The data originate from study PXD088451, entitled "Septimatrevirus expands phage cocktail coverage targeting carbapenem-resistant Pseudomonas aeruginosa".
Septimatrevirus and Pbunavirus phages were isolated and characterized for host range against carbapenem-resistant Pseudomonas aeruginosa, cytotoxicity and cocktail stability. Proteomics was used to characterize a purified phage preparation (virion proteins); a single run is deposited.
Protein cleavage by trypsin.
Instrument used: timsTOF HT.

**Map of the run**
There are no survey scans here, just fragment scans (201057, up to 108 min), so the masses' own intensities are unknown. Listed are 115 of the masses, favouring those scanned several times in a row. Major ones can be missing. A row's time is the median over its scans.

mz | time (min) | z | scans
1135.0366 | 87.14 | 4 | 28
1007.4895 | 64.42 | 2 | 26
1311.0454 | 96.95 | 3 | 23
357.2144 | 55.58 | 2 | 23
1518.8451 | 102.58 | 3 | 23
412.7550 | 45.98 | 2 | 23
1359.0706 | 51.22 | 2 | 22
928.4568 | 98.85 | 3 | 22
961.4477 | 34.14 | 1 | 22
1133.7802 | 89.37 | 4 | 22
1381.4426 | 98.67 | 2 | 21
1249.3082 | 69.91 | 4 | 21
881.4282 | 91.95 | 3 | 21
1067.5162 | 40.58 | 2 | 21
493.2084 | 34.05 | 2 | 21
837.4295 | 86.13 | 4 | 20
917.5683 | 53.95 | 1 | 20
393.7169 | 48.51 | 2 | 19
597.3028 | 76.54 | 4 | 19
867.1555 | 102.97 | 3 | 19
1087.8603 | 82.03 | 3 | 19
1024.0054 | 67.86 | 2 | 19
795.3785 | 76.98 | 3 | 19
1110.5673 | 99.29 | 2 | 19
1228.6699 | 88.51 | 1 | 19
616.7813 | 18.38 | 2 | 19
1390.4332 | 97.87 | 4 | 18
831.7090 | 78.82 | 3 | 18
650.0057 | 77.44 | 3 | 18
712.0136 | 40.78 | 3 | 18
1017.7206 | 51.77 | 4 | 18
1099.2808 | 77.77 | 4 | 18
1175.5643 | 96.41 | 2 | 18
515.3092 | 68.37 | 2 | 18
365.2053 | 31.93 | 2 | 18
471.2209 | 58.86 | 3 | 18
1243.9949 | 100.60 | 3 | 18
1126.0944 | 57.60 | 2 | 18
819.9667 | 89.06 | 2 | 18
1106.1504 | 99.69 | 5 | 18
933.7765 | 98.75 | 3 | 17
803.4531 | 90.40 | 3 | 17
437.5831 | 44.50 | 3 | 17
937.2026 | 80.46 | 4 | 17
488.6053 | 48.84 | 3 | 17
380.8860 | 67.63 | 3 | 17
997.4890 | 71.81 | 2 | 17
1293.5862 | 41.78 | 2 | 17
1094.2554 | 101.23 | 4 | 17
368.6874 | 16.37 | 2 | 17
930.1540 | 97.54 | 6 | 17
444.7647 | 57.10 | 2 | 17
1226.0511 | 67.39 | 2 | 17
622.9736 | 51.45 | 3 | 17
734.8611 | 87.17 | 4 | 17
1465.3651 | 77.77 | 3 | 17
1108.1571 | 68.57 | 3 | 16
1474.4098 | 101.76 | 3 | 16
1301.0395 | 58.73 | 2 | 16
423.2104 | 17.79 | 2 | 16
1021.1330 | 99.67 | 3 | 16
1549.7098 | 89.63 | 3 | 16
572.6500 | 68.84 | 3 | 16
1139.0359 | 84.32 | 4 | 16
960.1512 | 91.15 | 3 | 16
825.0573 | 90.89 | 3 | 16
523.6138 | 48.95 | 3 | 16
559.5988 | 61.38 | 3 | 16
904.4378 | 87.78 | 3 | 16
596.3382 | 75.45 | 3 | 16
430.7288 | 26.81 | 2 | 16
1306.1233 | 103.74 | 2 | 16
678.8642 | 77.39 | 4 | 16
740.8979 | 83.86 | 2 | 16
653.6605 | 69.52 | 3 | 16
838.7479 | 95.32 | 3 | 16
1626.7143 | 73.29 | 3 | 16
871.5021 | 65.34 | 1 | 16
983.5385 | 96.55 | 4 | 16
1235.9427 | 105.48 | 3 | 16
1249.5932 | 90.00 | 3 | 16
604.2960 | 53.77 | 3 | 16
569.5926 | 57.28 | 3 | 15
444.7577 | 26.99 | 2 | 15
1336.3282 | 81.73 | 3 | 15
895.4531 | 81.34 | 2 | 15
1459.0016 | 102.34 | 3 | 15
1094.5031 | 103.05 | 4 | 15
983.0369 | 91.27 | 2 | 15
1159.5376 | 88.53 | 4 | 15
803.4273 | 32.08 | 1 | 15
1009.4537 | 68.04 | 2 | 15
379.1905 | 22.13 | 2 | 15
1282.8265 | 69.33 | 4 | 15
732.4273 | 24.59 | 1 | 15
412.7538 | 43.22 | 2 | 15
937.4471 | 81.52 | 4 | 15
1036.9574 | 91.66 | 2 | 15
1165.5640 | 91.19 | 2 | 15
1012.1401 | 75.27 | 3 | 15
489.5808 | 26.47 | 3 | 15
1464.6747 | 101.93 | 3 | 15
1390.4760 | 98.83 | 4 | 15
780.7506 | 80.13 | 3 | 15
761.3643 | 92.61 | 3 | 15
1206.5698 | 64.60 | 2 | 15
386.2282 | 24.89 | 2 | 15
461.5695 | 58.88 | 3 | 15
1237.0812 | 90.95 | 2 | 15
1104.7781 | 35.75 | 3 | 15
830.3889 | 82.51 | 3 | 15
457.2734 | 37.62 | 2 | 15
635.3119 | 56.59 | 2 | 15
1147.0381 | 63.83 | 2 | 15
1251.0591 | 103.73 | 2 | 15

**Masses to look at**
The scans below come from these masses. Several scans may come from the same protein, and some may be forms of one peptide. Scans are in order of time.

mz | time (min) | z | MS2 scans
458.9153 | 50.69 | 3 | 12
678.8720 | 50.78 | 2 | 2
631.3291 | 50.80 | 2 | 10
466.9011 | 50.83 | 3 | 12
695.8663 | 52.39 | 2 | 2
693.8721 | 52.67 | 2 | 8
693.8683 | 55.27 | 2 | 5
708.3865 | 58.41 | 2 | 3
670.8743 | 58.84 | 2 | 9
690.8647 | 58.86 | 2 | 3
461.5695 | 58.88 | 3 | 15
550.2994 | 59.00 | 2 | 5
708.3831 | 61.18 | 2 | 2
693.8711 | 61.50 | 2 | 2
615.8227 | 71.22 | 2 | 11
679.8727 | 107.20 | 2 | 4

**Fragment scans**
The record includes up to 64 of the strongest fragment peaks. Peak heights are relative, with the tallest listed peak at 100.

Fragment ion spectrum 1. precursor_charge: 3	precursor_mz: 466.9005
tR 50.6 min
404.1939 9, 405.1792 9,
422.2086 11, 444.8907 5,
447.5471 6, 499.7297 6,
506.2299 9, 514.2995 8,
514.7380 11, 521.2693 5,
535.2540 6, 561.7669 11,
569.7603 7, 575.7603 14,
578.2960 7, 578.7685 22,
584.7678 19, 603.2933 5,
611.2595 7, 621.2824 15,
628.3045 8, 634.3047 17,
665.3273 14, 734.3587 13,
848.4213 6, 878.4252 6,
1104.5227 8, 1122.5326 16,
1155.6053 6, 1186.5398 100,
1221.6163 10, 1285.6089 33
What it could be:
1. IVSAPELSGVQM[Oxidation]K plus an aluminium ion in place of three protons (+23.958 Da), site not determined	probable
Protein: Capsid and scaffold protein (A0A6M4B771, Pseudomonas phage Epa15)
Assigned peaks:
1186.5398,y11+
1285.6089,y12+
584.7678,y11-H2O++
634.3047,y12-H2O++
1122.5326,y11-CH4SO+
621.2824,b6+
665.3273,y6+
734.3587,b7+
514.7380,y9++
422.2086,y3+
404.1939,y3-H2O+
405.1792,y3-NH3+
506.2299,y9-NH3++
514.2995,y5-CH4SO+
578.2960,y5+
878.4252,b9+
521.2693,y4+

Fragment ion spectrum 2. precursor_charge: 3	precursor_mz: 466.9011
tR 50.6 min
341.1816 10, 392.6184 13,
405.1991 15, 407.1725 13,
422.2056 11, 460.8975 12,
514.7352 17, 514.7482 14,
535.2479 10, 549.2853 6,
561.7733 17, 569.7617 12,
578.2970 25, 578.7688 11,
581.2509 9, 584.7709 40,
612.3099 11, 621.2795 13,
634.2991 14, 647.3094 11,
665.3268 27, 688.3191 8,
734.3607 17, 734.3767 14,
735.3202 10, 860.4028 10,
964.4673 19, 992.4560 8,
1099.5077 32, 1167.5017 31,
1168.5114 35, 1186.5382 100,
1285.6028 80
The same precursor as scan 1 and at about the same time. Shared peaks include that scan's b6+, b7+, y3+, y5+, y6+, y9++, y11+ and y12+.
What it could be:
1. IVSAPELSGVQM[Oxidation]K plus an aluminium ion in place of three protons (+23.958 Da), site not determined	probable
Protein: Capsid and scaffold protein (A0A6M4B771, Pseudomonas phage Epa15)
Assigned peaks:
1186.5382,y11+
1285.6028,y12+
584.7709,y11-H2O++
1168.5114,y11-H2O+
1099.5077,y10+
665.3268,y6+
578.2970,y5+
964.4673,y9-CH4SO+
514.7352,y9++
734.3607,b7+
634.2991,y12-H2O++
621.2795,b6+
460.8975,precursor-H2O+++
422.2056,y3+
647.3094,y6-H2O+
860.4028,b9-H2O+

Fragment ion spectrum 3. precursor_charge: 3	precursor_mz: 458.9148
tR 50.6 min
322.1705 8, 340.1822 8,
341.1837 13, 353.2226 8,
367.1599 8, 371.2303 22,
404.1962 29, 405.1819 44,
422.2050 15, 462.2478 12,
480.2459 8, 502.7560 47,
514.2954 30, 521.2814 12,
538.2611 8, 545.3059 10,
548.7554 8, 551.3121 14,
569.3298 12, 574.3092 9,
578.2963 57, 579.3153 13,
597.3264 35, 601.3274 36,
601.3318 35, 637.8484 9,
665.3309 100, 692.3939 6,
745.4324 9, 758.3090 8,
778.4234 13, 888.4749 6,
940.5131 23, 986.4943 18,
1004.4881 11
Compared with scan 1, this peptide measures about 23.96 Da lighter. The peaks in common include scan 1's y3+, y4+, y5+ and y6+. Shifted by that mass, divided by the ion's charge: that scan's b6+ to 597.3264, y9++ to 502.7560.
What it could be:
1. IVSAPELSGVQM[Oxidation]K	confident
Protein: Capsid and scaffold protein (A0A6M4B771, Pseudomonas phage Epa15)
Assigned peaks:
665.3309,y6+
578.2963,y5+
502.7560,y9++
405.1819,y3-NH3+
597.3264,b6+
601.3318,y6-CH4SO+
404.1962,y3-H2O+
940.5131,y9-CH4SO+
371.2303,b4+
986.4943,y9-H2O+
422.2050,y3+
579.3153,b6-H2O+
778.4234,y7+
521.2814,y4+
569.3298,a6+
1004.4881,y9+
353.2226,b4-H2O+
692.3939,b7-H2O+

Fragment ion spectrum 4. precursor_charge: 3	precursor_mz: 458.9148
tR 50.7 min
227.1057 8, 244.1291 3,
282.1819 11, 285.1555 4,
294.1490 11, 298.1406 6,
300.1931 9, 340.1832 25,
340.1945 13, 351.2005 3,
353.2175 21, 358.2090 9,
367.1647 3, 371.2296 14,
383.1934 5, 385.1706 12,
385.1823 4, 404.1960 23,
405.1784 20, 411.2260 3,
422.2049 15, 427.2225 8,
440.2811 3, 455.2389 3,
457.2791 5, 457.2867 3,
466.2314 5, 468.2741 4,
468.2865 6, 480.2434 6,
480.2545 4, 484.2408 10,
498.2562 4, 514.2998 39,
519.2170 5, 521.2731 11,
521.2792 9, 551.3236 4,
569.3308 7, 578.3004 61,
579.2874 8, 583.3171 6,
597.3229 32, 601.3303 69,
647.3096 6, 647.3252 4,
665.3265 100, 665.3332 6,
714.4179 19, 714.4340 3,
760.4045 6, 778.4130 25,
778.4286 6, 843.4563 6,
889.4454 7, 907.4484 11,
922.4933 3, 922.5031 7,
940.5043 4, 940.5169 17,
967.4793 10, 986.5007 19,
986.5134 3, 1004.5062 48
The same precursor as scan 3 and at about the same time. Recurring here: scan 3's b4+, b6+, y3+, y4+, y5+, y6+, y7+ and y9+.
What it could be:
1. IVSAPELSGVQM[Oxidation]K	confident
Protein: Capsid and scaffold protein (A0A6M4B771, Pseudomonas phage Epa15)
Assigned peaks:
665.3265,y6+
601.3303,y6-CH4SO+
578.3004,y5+
1004.5062,y9+
514.2998,y5-CH4SO+
597.3229,b6+
778.4130,y7+
404.1960,y3-H2O+
353.2175,b4-H2O+
405.1784,y3-NH3+
986.5007,y9-H2O+
714.4179,y7-CH4SO+
422.2049,y3+
371.2296,b4+
385.1706,int SAPE
907.4484,y8+
521.2731,y4+
282.1819,b3-H2O+
294.1490,y2+
484.2408,int PELSG
358.2090,y3-CH4SO+
300.1931,b3+
569.3308,a6+
889.4454,y8-H2O+
843.4563,y8-CH4SO+
760.4045,y7-H2O+
298.1406,int APE
468.2865,b5+
457.2791,y4-CH4SO+
940.5043,y9-CH4SO+
285.1555,int GVQ
647.3252,y6-H2O+
244.1291,int SGV
411.2260,int APEL

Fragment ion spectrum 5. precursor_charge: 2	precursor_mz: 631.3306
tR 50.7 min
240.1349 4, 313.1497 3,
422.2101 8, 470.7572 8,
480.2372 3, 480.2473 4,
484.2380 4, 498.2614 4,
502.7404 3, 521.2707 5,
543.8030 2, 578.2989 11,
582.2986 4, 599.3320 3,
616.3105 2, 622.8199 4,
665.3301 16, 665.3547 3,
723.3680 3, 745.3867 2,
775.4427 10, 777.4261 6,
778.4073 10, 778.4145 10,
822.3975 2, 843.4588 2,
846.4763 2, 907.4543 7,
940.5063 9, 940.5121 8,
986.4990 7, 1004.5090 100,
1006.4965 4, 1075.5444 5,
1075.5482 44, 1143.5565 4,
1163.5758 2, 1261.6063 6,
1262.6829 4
Relative to scan 3, the neutral mass is about 113.08 Da lighter. Recurring here: scan 3's y3+, y4+, y5+, y6+, y7+ and y9+. Moved by the same mass: that scan's b6+ to 484.2380 (b5+ here).
What it could be:
1. VSAPELSGVQM[Oxidation]K	confident
Protein: Capsid and scaffold protein (A0A6M4B771, Pseudomonas phage Epa15)
Assigned peaks:
1004.5090,y9+
665.3301,y6+
578.2989,y5+
778.4145,y7+
422.2101,y3+
940.5121,y9-CH4SO+
986.4990,y9-H2O+
907.4543,y8+
521.2707,y4+
1075.5444,y10+
484.2380,b5+
622.8199,precursor-NH3++
240.1349,b3-H2O+
599.3320,precursor-CH4SO++
723.3680,b8-H2O+
843.4588,y8-CH4SO+

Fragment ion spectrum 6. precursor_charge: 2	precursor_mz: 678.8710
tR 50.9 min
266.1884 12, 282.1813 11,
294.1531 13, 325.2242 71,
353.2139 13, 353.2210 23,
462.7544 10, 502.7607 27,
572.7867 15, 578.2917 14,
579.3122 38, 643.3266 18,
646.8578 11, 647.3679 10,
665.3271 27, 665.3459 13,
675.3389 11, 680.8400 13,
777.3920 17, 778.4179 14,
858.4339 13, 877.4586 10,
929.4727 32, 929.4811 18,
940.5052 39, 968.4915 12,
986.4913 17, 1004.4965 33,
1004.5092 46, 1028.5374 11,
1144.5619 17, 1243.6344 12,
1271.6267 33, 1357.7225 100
Compared with scan 3, this peptide measures about 18.00 Da lighter. The peaks in common include scan 3's y5+, y6+, y7+, y9+ and y9++.
What it could be:
1. IVS[Dehydrated]APELSGVQM[Oxidation]K	probable
Protein: Capsid and scaffold protein (A0A6M4B771, Pseudomonas phage Epa15)
Assigned peaks:
325.2242,a4+
1004.5092,y9+
940.5052,y9-CH4SO+
579.3122,b6+
665.3271,y6+
502.7607,y9++
353.2210,b4+
1144.5619,y11+
986.4913,y9-H2O+
572.7867,y11++
778.4179,y7+
578.2917,y5+
294.1531,y2+
1243.6344,y12+
282.1813,b3+

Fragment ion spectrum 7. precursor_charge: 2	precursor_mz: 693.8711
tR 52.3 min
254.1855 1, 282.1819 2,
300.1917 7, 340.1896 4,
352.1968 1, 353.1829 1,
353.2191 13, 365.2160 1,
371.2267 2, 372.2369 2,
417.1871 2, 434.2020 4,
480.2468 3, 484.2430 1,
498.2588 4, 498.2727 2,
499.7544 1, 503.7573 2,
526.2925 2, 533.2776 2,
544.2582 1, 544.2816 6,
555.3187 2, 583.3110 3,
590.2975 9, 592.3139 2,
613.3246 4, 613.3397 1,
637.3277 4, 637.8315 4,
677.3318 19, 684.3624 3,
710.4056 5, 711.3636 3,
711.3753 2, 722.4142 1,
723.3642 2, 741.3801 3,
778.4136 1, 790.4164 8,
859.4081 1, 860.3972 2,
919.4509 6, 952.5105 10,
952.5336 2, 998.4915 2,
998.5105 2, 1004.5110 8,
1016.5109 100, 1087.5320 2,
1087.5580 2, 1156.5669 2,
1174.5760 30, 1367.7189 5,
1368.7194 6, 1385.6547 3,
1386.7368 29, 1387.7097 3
What it could be: unknown

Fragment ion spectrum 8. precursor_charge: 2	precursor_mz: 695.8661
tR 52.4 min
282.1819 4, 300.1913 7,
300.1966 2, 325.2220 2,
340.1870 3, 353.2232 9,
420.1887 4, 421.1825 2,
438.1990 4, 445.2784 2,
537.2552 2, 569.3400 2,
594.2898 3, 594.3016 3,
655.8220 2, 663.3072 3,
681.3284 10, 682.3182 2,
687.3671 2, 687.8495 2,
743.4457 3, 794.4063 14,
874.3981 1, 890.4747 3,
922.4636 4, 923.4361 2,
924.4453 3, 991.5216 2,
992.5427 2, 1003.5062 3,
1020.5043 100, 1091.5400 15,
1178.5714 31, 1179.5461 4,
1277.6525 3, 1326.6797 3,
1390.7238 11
Compared with scan 3, the neutral mass is about 16.00 Da heavier. Moved by the same mass: that scan's y3+ to 438.1990, y5+ to 594.2898, y6+ to 681.3284, y7+ to 794.4063, y9+ to 1020.5043.
What it could be:
1. IVSAPELSGVQM[Dioxidation]K	probable
Protein: Capsid and scaffold protein (A0A6M4B771, Pseudomonas phage Epa15)
Assigned peaks:
1020.5043,y9+
1178.5714,y11+
1091.5400,y10+
794.4063,y7+
1390.7238,precursor+
681.3284,y6+
353.2232,b4-H2O+
300.1913,b3+
282.1819,b3-H2O+
438.1990,y3+
420.1887,y3-H2O+
594.2898,y5+
663.3072,y6-H2O+
1277.6525,y12+
340.1870,int PEL
923.4361,y8+

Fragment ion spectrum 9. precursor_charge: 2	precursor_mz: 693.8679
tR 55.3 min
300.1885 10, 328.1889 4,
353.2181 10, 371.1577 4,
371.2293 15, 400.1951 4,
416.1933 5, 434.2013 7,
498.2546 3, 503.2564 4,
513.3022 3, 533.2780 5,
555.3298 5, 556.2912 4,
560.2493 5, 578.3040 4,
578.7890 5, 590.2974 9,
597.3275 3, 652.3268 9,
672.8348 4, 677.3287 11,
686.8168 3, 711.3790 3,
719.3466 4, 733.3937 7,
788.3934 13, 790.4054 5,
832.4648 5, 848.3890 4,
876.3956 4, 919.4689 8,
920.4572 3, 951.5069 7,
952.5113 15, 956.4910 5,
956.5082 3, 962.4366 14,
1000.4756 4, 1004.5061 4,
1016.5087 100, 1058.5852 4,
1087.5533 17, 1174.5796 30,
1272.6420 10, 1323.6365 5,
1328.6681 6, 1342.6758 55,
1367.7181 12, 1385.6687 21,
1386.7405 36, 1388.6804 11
What it could be: unassigned

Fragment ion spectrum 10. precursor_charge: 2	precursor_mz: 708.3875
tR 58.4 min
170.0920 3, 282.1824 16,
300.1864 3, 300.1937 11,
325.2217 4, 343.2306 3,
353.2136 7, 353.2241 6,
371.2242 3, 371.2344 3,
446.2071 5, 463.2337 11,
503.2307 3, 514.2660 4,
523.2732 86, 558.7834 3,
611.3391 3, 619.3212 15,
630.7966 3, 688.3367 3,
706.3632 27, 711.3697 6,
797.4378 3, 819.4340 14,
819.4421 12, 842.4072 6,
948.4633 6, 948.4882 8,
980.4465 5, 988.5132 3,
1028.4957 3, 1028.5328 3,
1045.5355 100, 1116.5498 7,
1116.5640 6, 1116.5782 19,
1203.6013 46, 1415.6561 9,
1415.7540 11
Relative to scan 8, this peptide measures about 25.04 Da heavier. Recurring here: scan 8's b3+. Shifted by that mass: scan 8's y3+ to 463.2337, y5+ to 619.3212, y6+ to 706.3632, y7+ to 819.4421, y8+ to 948.4882.
What it could be:
1. IVSAPELSGVQM[Carbamidomethyl]K	possible
2. IVSAPELSGVQMK[Carbamidomethyl]	unlikely
Protein: Capsid and scaffold protein (A0A6M4B771, Pseudomonas phage Epa15), if the peptide is right
Assigned peaks (first sequence):
1045.5355,y9+
523.2732,y9++
1203.6013,y11+
706.3632,y6+
1116.5782,y10+
282.1824,b3-H2O+
619.3212,y5+
819.4421,y7+
463.2337,y3+
1415.7540,precursor+
300.1937,b3+
948.4882,y8+
353.2136,b4-H2O+
446.2071,y3-NH3+
514.2660,y9-H2O++
688.3367,y6-H2O+
797.4378,b8+
371.2242,b4+
558.7834,y10++
1028.4957,y9-NH3+

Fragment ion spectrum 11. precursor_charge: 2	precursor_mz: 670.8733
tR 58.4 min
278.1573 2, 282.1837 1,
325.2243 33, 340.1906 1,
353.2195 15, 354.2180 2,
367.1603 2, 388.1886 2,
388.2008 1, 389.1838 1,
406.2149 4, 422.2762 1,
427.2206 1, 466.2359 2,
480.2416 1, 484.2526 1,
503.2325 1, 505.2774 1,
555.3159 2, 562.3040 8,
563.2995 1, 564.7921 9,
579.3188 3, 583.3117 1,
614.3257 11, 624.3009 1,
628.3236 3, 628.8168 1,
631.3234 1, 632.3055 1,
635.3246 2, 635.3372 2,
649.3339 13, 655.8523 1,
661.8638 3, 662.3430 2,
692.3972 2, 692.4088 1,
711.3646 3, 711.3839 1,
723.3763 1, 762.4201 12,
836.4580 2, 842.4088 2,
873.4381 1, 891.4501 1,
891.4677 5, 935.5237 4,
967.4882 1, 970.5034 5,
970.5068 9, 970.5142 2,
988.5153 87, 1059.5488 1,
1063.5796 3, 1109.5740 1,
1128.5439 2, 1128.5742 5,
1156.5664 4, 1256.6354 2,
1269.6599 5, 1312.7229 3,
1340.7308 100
Against scan 6, the neutral mass is about 16.00 Da lighter. Shared peaks include that scan's b3+, b4+ and b6+. Moved by the same mass: that scan's y2+ to 278.1573, y5+ to 562.3040, y6+ to 649.3339, y7+ to 762.4201, y9+ to 988.5153.
What it could be:
1. IVS[Dehydrated]APELSGVQMK	probable
Protein: Capsid and scaffold protein (A0A6M4B771, Pseudomonas phage Epa15)
Assigned peaks:
1340.7308,precursor+
988.5153,y9+
325.2243,a4+
353.2195,b4+
649.3339,y6+
762.4201,y7+
614.3257,y12++
564.7921,y11++
562.3040,y5+
1128.5742,y11+
970.5034,y9-H2O+
891.4677,y8+
406.2149,y3+
935.5237,b10+
1063.5796,b11+
579.3188,b6+
661.8638,precursor-H2O++
367.1603,int S[Dehydrated]APE
692.3972,b7+
836.4580,b9+
278.1573,y2+
662.3430,precursor-NH3++
389.1838,y3-NH3+
427.2206,int PELS
388.2008,y3-H2O+
873.4381,y8-H2O+
505.2774,y4+
1059.5488,y10+
282.1837,b3+
583.3117,int PELSGV
340.1906,int PEL
631.3234,y6-H2O+
632.3055,y6-NH3+

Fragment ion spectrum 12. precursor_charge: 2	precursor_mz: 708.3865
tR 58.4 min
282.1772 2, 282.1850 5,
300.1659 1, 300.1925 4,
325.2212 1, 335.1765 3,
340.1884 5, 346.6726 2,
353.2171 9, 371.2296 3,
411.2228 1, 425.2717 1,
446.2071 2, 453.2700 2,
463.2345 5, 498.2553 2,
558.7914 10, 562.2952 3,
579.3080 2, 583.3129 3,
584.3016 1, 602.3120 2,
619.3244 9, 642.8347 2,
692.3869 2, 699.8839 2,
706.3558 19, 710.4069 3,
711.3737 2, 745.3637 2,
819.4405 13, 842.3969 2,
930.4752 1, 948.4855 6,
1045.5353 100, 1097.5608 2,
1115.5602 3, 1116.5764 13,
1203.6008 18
What it could be:
1. IVSAPELSGVQMK[Carbamidomethyl]	possible
2. IVSAPELSGVQM[Carbamidomethyl]K	unlikely
Protein: Capsid and scaffold protein (A0A6M4B771, Pseudomonas phage Epa15), if the peptide is right
Assigned peaks (first sequence):
1045.5353,y9+
706.3558,y6+
1203.6008,y11+
1116.5764,y10+
819.4405,y7+
558.7914,y10++
353.2171,b4-H2O+
619.3244,y5+
948.4855,y8+
340.1884,int PEL
282.1850,b3-H2O+
463.2345,y3+
300.1925,b3+
335.1765,y2+
371.2296,b4+
583.3129,int PELSGV
710.4069,b7+
446.2071,y3-NH3+
642.8347,y12-H2O++
602.3120,y11++
411.2228,int APEL
930.4752,y8-H2O+

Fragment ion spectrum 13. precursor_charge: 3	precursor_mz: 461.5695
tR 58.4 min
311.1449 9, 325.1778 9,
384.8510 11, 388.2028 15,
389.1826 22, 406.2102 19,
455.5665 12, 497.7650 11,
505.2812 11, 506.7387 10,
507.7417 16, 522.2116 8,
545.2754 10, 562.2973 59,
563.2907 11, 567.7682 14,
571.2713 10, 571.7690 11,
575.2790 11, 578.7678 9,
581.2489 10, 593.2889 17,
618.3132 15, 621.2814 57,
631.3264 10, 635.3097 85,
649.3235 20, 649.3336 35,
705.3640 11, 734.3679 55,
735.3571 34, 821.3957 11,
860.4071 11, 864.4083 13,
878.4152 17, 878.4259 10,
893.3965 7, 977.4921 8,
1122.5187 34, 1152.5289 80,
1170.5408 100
Relative to scan 1, this peptide measures about 15.99 Da lighter. Shared peaks include that scan's b6+, b7+ and b9+. Moved by the same mass, divided by the ion's charge: that scan's y3+ to 406.2102, y4+ to 505.2812, y5+ to 562.2973, y6+ to 649.3336, y9++ to 506.7387.
What it could be:
1. IVSAPELSGVQMK, carrying an aluminium ion in place of three protons (+23.958 Da) at an undetermined site	probable
Protein: Capsid and scaffold protein (A0A6M4B771, Pseudomonas phage Epa15)
Assigned peaks:
1170.5408,y11+
635.3097,y12++
1152.5289,y11-H2O+
562.2973,y5+
621.2814,b6+
734.3679,b7+
649.3336,y6+
389.1826,y3-NH3+
406.2102,y3+
593.2889,a6+
878.4152,b9+
388.2028,y3-H2O+
455.5665,precursor-H2O+++
860.4071,b9-H2O+
821.3957,b8+
505.2812,y4+
506.7387,y9++
545.2754,y5-NH3+
631.3264,y6-H2O+
977.4921,b10+

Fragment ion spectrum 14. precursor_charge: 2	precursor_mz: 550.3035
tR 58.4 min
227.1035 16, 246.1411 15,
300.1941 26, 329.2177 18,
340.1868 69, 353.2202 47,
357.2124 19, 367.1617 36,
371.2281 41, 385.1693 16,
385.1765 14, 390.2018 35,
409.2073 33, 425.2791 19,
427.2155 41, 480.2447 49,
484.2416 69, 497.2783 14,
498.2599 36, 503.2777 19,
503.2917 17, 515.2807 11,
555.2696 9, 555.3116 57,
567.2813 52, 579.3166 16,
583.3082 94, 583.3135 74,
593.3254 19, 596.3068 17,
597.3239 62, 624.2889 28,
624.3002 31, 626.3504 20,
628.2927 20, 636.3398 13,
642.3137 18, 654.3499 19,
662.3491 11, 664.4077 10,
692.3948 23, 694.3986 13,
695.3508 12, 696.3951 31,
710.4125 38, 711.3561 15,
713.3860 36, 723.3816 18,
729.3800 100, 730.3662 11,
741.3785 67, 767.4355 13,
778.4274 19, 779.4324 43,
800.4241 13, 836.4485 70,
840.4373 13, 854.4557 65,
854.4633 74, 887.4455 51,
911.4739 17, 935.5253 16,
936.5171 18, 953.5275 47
Relative to scan 3, the neutral mass is about 275.13 Da lighter. Recurring here: scan 3's b4+ and b6+. Moved by the same mass: scan 3's y6+ to 390.2018 (y4+ here).
What it could be:
1. IVSAPELSGVQ	confident
Protein: Capsid and scaffold protein (A0A6M4B771, Pseudomonas phage Epa15)
Assigned peaks:
729.3800,y7+
583.3082,int PELSGV
854.4633,b9+
836.4485,b9-H2O+
484.2416,int PELSG
340.1868,int PEL
597.3239,b6+
887.4455,y9+
353.2202,b4-H2O+
953.5275,b10+
779.4324,b8-H2O+
427.2155,int PELS
371.2281,b4+
710.4125,b7+
390.2018,y4+
300.1941,b3+
692.3948,b7-H2O+
357.2124,int LSGV
503.2777,y5+
385.1693,int SAPE
579.3166,b6-H2O+
935.5253,b10-H2O+
711.3561,y7-H2O+
246.1411,y2+
800.4241,y8+

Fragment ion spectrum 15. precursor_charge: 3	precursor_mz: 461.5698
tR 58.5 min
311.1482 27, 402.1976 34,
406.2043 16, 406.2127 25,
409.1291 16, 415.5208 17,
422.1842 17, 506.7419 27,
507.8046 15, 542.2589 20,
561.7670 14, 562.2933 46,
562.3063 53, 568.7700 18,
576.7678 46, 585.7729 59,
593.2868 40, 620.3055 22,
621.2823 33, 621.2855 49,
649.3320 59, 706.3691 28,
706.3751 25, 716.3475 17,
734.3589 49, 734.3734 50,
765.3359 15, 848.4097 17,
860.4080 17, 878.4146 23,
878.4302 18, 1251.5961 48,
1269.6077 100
The same precursor as scan 13 and at about the same time. Shared peaks include that scan's b6+, b7+, b9+, y3+, y5+, y6+ and y9++.
What it could be:
1. IVSAPELSGVQMK and an aluminium ion in place of three protons (+23.958 Da), position not fixed by the fragments	probable
Protein: Capsid and scaffold protein (A0A6M4B771, Pseudomonas phage Epa15)
Assigned peaks:
1269.6077,y12+
585.7729,y11++
649.3320,y6+
562.3063,y5+
734.3734,b7+
1251.5961,y12-H2O+
576.7678,y11-H2O++
593.2868,a6+
621.2823,b6+
506.7419,y9++
706.3751,a7+
406.2127,y3+
878.4146,b9+
542.2589,y10++
716.3475,b7-H2O+
860.4080,b9-H2O+
409.1291,int SAPE[Cation:Al]

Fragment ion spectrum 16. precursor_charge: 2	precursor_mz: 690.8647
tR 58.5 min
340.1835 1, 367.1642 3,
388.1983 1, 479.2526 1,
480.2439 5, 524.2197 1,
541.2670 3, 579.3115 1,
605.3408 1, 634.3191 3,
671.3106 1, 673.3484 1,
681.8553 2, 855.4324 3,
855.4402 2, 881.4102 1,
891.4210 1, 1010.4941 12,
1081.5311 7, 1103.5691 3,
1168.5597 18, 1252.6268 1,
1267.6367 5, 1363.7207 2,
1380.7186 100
What it could be:
1. IVSAPELSGVQMK and a sodium ion in place of a proton (+21.982 Da), position not fixed by the fragments	possible
Protein: Capsid and scaffold protein (A0A6M4B771, Pseudomonas phage Epa15), if the peptide is right
Assigned peaks:
1380.7186,precursor+
1168.5597,y11+
1010.4941,y9+
1081.5311,y10+
1267.6367,y12+
1103.5691,b11+
634.3191,y12++
541.2670,y10++
681.8553,precursor-H2O++
388.1983,y3-H2O+

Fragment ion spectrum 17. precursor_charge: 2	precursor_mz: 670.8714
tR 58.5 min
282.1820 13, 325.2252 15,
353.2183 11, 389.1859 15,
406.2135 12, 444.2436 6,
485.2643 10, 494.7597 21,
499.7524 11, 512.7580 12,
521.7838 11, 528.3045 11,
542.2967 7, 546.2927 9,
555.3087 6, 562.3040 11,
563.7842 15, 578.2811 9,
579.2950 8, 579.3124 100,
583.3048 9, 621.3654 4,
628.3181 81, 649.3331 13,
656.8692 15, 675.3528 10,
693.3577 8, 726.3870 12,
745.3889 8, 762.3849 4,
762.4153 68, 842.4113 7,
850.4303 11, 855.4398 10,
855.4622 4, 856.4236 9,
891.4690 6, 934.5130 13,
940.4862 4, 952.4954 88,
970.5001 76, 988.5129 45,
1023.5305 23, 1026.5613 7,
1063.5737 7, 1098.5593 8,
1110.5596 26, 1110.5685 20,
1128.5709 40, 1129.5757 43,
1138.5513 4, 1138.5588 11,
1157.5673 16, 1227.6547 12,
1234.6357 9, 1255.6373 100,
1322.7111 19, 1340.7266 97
The same precursor as scan 11 and at about the same time. The peaks in common include that scan's b11+, y3+, y5+, y6+, y7+, y8+, y9+ and y11+.
What it could be:
1. IVS[Dehydrated]APELSGVQMK	likely
2. IVSAPE[Dehydrated]LSGVQMK	unlikely
Protein: Capsid and scaffold protein (A0A6M4B771, Pseudomonas phage Epa15)
Assigned peaks (first sequence):
579.3124,b6+
1340.7266,precursor+
970.5001,y9-H2O+
762.4153,y7+
988.5129,y9+
1129.5757,y11+ isotope
1128.5709,y11+
1110.5596,y11-H2O+
494.7597,y9++
389.1859,y3-NH3+
325.2252,a4+
649.3331,y6+
282.1820,b3+
406.2135,y3+
1227.6547,y12+
562.3040,y5+
353.2183,b4+
583.3048,int PELSGV
745.3889,y7-NH3+
1063.5737,b11+
891.4690,y8+

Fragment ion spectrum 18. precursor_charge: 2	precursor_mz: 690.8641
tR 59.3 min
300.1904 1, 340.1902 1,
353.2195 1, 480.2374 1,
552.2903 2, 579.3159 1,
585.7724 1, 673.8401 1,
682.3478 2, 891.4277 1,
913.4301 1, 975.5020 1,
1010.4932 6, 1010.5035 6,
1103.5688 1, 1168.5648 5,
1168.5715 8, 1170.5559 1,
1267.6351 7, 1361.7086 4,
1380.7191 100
Compared with scan 4, this peptide measures about 5.99 Da heavier. The peaks in common include that scan's b3+. Shifted by that mass: that scan's y8+ to 913.4301, y9+ to 1010.4932.
What it could be:
1. IVSAPELSGVQMK, carrying a sodium ion in place of a proton (+21.982 Da) at an undetermined site	probable
Protein: Capsid and scaffold protein (A0A6M4B771, Pseudomonas phage Epa15)
Assigned peaks:
1380.7191,precursor+
1267.6351,y12+
1010.4932,y9+
1168.5648,y11+
682.3478,precursor-NH3++
1103.5688,b11+
353.2195,b4-H2O+
300.1904,b3+
913.4301,y8+
975.5020,b10+

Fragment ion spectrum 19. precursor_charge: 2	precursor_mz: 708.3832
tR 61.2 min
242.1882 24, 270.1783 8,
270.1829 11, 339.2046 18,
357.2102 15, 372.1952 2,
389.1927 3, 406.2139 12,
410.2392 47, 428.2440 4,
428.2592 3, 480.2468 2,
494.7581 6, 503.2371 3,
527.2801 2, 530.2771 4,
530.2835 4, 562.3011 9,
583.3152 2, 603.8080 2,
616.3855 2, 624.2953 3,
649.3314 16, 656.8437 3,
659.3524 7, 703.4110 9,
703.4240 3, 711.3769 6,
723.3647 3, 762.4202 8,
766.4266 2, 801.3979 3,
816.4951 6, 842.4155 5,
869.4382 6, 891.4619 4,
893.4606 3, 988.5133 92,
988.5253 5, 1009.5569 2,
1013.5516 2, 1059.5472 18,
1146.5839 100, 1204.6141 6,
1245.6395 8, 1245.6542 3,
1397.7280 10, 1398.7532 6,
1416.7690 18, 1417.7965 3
Against scan 15, this peptide measures about 33.06 Da heavier. The peaks in common include that scan's y3+, y5+ and y6+.
What it could be:
1. [Carbamidomethyl]-IVSAPELSGVQMK	probable
Protein: Capsid and scaffold protein (A0A6M4B771, Pseudomonas phage Epa15)
Assigned peaks:
1146.5839,y11+
988.5133,y9+
410.2392,b4-H2O+
242.1882,a2+
339.2046,b3-H2O+
1059.5472,y10+
649.3314,y6+
357.2102,b3+
406.2139,y3+
270.1829,b2+
562.3011,y5+
762.4202,y7+
494.7581,y9++
891.4619,y8+
530.2771,y10++
428.2440,b4+
1245.6542,y12+
389.1927,y3-NH3+
893.4606,b9-H2O+

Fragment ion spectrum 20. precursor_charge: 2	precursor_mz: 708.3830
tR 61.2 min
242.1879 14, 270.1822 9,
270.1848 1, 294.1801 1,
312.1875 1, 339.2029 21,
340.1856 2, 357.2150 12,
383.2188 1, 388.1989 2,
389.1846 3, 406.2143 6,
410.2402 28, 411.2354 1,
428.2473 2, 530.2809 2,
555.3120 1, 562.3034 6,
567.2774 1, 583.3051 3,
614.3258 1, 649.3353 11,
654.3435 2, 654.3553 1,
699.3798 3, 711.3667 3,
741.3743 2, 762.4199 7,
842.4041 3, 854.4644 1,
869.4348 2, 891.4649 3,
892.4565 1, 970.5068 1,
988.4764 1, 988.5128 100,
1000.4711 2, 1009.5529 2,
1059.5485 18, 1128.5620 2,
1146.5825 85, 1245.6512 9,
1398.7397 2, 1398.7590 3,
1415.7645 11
Same precursor as scan 19 and at about the same time. Shared peaks include scan 19's y6+, y7+, y8+, y9+, y10+, y10++, y11+ and y12+.
What it could be:
1. [Carbamidomethyl]-IVSAPELSGVQMK	likely
Protein: Capsid and scaffold protein (A0A6M4B771, Pseudomonas phage Epa15), if the peptide is right
Assigned peaks:
988.5128,y9+
1146.5825,y11+
410.2402,b4-H2O+
339.2029,b3-H2O+
1059.5485,y10+
242.1879,a2+
357.2150,b3+
1415.7645,precursor+
649.3353,y6+
270.1822,b2+
1245.6512,y12+
762.4199,y7+
562.3034,y5+
406.2143,y3+
699.3798,precursor-H2O++
891.4649,y8+
389.1846,y3-NH3+
654.3435,b6+
530.2809,y10++
428.2473,b4+
1128.5620,y11-H2O+
340.1856,int PEL
854.4644,b8+
970.5068,y9-H2O+
614.3258,y12-H2O++

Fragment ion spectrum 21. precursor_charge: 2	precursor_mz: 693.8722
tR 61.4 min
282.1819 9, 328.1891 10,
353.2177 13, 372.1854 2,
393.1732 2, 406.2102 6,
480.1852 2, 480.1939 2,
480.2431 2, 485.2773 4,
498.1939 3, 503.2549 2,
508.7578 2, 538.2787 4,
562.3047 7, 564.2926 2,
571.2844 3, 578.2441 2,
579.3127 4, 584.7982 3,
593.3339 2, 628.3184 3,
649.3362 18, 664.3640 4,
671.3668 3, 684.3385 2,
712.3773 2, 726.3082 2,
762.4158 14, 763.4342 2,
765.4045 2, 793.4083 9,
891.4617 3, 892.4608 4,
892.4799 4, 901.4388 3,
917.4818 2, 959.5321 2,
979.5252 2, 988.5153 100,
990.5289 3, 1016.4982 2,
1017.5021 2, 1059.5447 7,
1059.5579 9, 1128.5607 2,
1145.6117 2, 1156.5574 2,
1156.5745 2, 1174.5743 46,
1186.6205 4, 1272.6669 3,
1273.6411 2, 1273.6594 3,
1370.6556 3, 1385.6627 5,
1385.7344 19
Compared with scan 19, the neutral mass is about 29.02 Da lighter. Shared peaks include scan 19's y3+, y5+, y6+, y7+, y8+, y9+ and y10+. Moved by the same mass: that scan's b3+ to 328.1891.
What it could be:
1. IVS[Formyl]APELSGVQMK	probable
Protein: Capsid and scaffold protein (A0A6M4B771, Pseudomonas phage Epa15)
Assigned peaks:
988.5153,y9+
1174.5743,y11+
649.3362,y6+
762.4158,y7+
328.1891,b3+
562.3047,y5+
1059.5447,y10+
406.2102,y3+
891.4617,y8+
628.3184,y12-H2O++
372.1854,int SGVQ
1273.6411,y12+
1156.5745,y11-H2O+

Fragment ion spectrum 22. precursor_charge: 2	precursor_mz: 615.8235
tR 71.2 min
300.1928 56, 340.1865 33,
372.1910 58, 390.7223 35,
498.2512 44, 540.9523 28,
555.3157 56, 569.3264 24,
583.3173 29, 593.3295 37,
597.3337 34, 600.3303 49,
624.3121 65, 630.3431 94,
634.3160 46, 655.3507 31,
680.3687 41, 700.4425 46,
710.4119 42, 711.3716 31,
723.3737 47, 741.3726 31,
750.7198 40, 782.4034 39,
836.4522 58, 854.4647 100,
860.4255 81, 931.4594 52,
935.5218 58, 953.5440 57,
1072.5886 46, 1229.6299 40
Compared with scan 14, the neutral mass is about 131.04 Da heavier. Recurring here: that scan's b3+, b6+, b7+, b9+ and b10+. Moved by the same mass: that scan's y5+ to 634.3160 (y6+ here), y7+ to 860.4255 (y8+ here), y8+ to 931.4594 (y9+ here).
What it could be:
1. IVSAPELSGVQM	confident
Protein: Capsid and scaffold protein (A0A6M4B771, Pseudomonas phage Epa15)
Assigned peaks:
854.4647,b9+
860.4255,y8+
836.4522,b9-H2O+
935.5218,b10-H2O+
372.1910,int SGVQ
953.5440,b10+
300.1928,b3+
931.4594,y9+
634.3160,y6+
710.4119,b7+
597.3337,b6+
340.1865,int PEL

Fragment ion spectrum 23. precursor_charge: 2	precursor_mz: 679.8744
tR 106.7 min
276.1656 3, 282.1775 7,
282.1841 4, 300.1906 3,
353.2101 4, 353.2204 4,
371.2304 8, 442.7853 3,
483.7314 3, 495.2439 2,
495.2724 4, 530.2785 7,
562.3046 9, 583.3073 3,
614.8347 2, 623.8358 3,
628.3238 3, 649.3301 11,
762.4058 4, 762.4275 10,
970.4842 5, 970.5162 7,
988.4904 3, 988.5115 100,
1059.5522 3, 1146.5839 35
Relative to scan 19, this peptide measures about 57.02 Da lighter. Shared peaks include scan 19's y5+, y6+, y7+, y9+, y10+, y10++ and y11+. Shifted by that mass: that scan's b3+ to 300.1906, b4+ to 371.2304.
What it could be:
1. IVSAPELSGVQMK	confident
Protein: Capsid and scaffold protein (A0A6M4B771, Pseudomonas phage Epa15)
Assigned peaks:
988.5115,y9+
1146.5839,y11+
649.3301,y6+
762.4275,y7+
562.3046,y5+
371.2304,b4+
530.2785,y10++
970.5162,y9-H2O+
353.2204,b4-H2O+
282.1841,b3-H2O+
583.3073,int PELSGV
1059.5522,y10+
300.1906,b3+

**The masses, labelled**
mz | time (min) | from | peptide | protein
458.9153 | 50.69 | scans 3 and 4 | IVSAPELSGVQM[Oxidation]K | Capsid and scaffold protein (A0A6M4B771)
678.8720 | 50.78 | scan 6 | IVS[Dehydrated]APELSGVQM[Oxidation]K | Capsid and scaffold protein (A0A6M4B771)
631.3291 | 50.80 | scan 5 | VSAPELSGVQM[Oxidation]K | Capsid and scaffold protein (A0A6M4B771)
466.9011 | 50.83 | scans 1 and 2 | IVSAPELSGVQM[Oxidation]K with an aluminium ion in place of three protons (+23.958 Da) (unlocalised) | Capsid and scaffold protein (A0A6M4B771)
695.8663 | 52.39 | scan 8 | IVSAPELSGVQM[Dioxidation]K | Capsid and scaffold protein (A0A6M4B771)
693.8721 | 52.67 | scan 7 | unassigned | -
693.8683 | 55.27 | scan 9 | unassigned | -
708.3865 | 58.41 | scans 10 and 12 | IVSAPELSGVQM[Carbamidomethyl]K (uncertain) | Capsid and scaffold protein (A0A6M4B771), if the peptide is right
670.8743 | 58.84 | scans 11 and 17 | IVS[Dehydrated]APELSGVQMK | Capsid and scaffold protein (A0A6M4B771)
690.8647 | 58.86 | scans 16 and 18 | IVSAPELSGVQMK plus a sodium ion in place of a proton (+21.982 Da), site not determined | Capsid and scaffold protein (A0A6M4B771)
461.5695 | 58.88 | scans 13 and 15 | IVSAPELSGVQMK + an aluminium ion in place of three protons (+23.958 Da) (site open) | Capsid and scaffold protein (A0A6M4B771)
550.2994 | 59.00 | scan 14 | IVSAPELSGVQ | Capsid and scaffold protein (A0A6M4B771)
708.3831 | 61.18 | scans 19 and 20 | [Carbamidomethyl]-IVSAPELSGVQMK | Capsid and scaffold protein (A0A6M4B771)
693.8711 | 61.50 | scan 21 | IVS[Formyl]APELSGVQMK | Capsid and scaffold protein (A0A6M4B771)
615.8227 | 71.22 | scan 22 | IVSAPELSGVQM | Capsid and scaffold protein (A0A6M4B771)
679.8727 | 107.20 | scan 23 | IVSAPELSGVQMK | Capsid and scaffold protein (A0A6M4B771)

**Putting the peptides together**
- Scans 1, 2, 3, 4, 5, 6, 8, 11, 13, 14, 15, 17, 18, 19, 21, 22 and 23: 4 peptides of Capsid and scaffold protein (A0A6M4B771, Pseudomonas phage Epa15). These scans cover residues 296-308 of its 382 residues. Scans 10, 12, 16 and 20 may belong here too.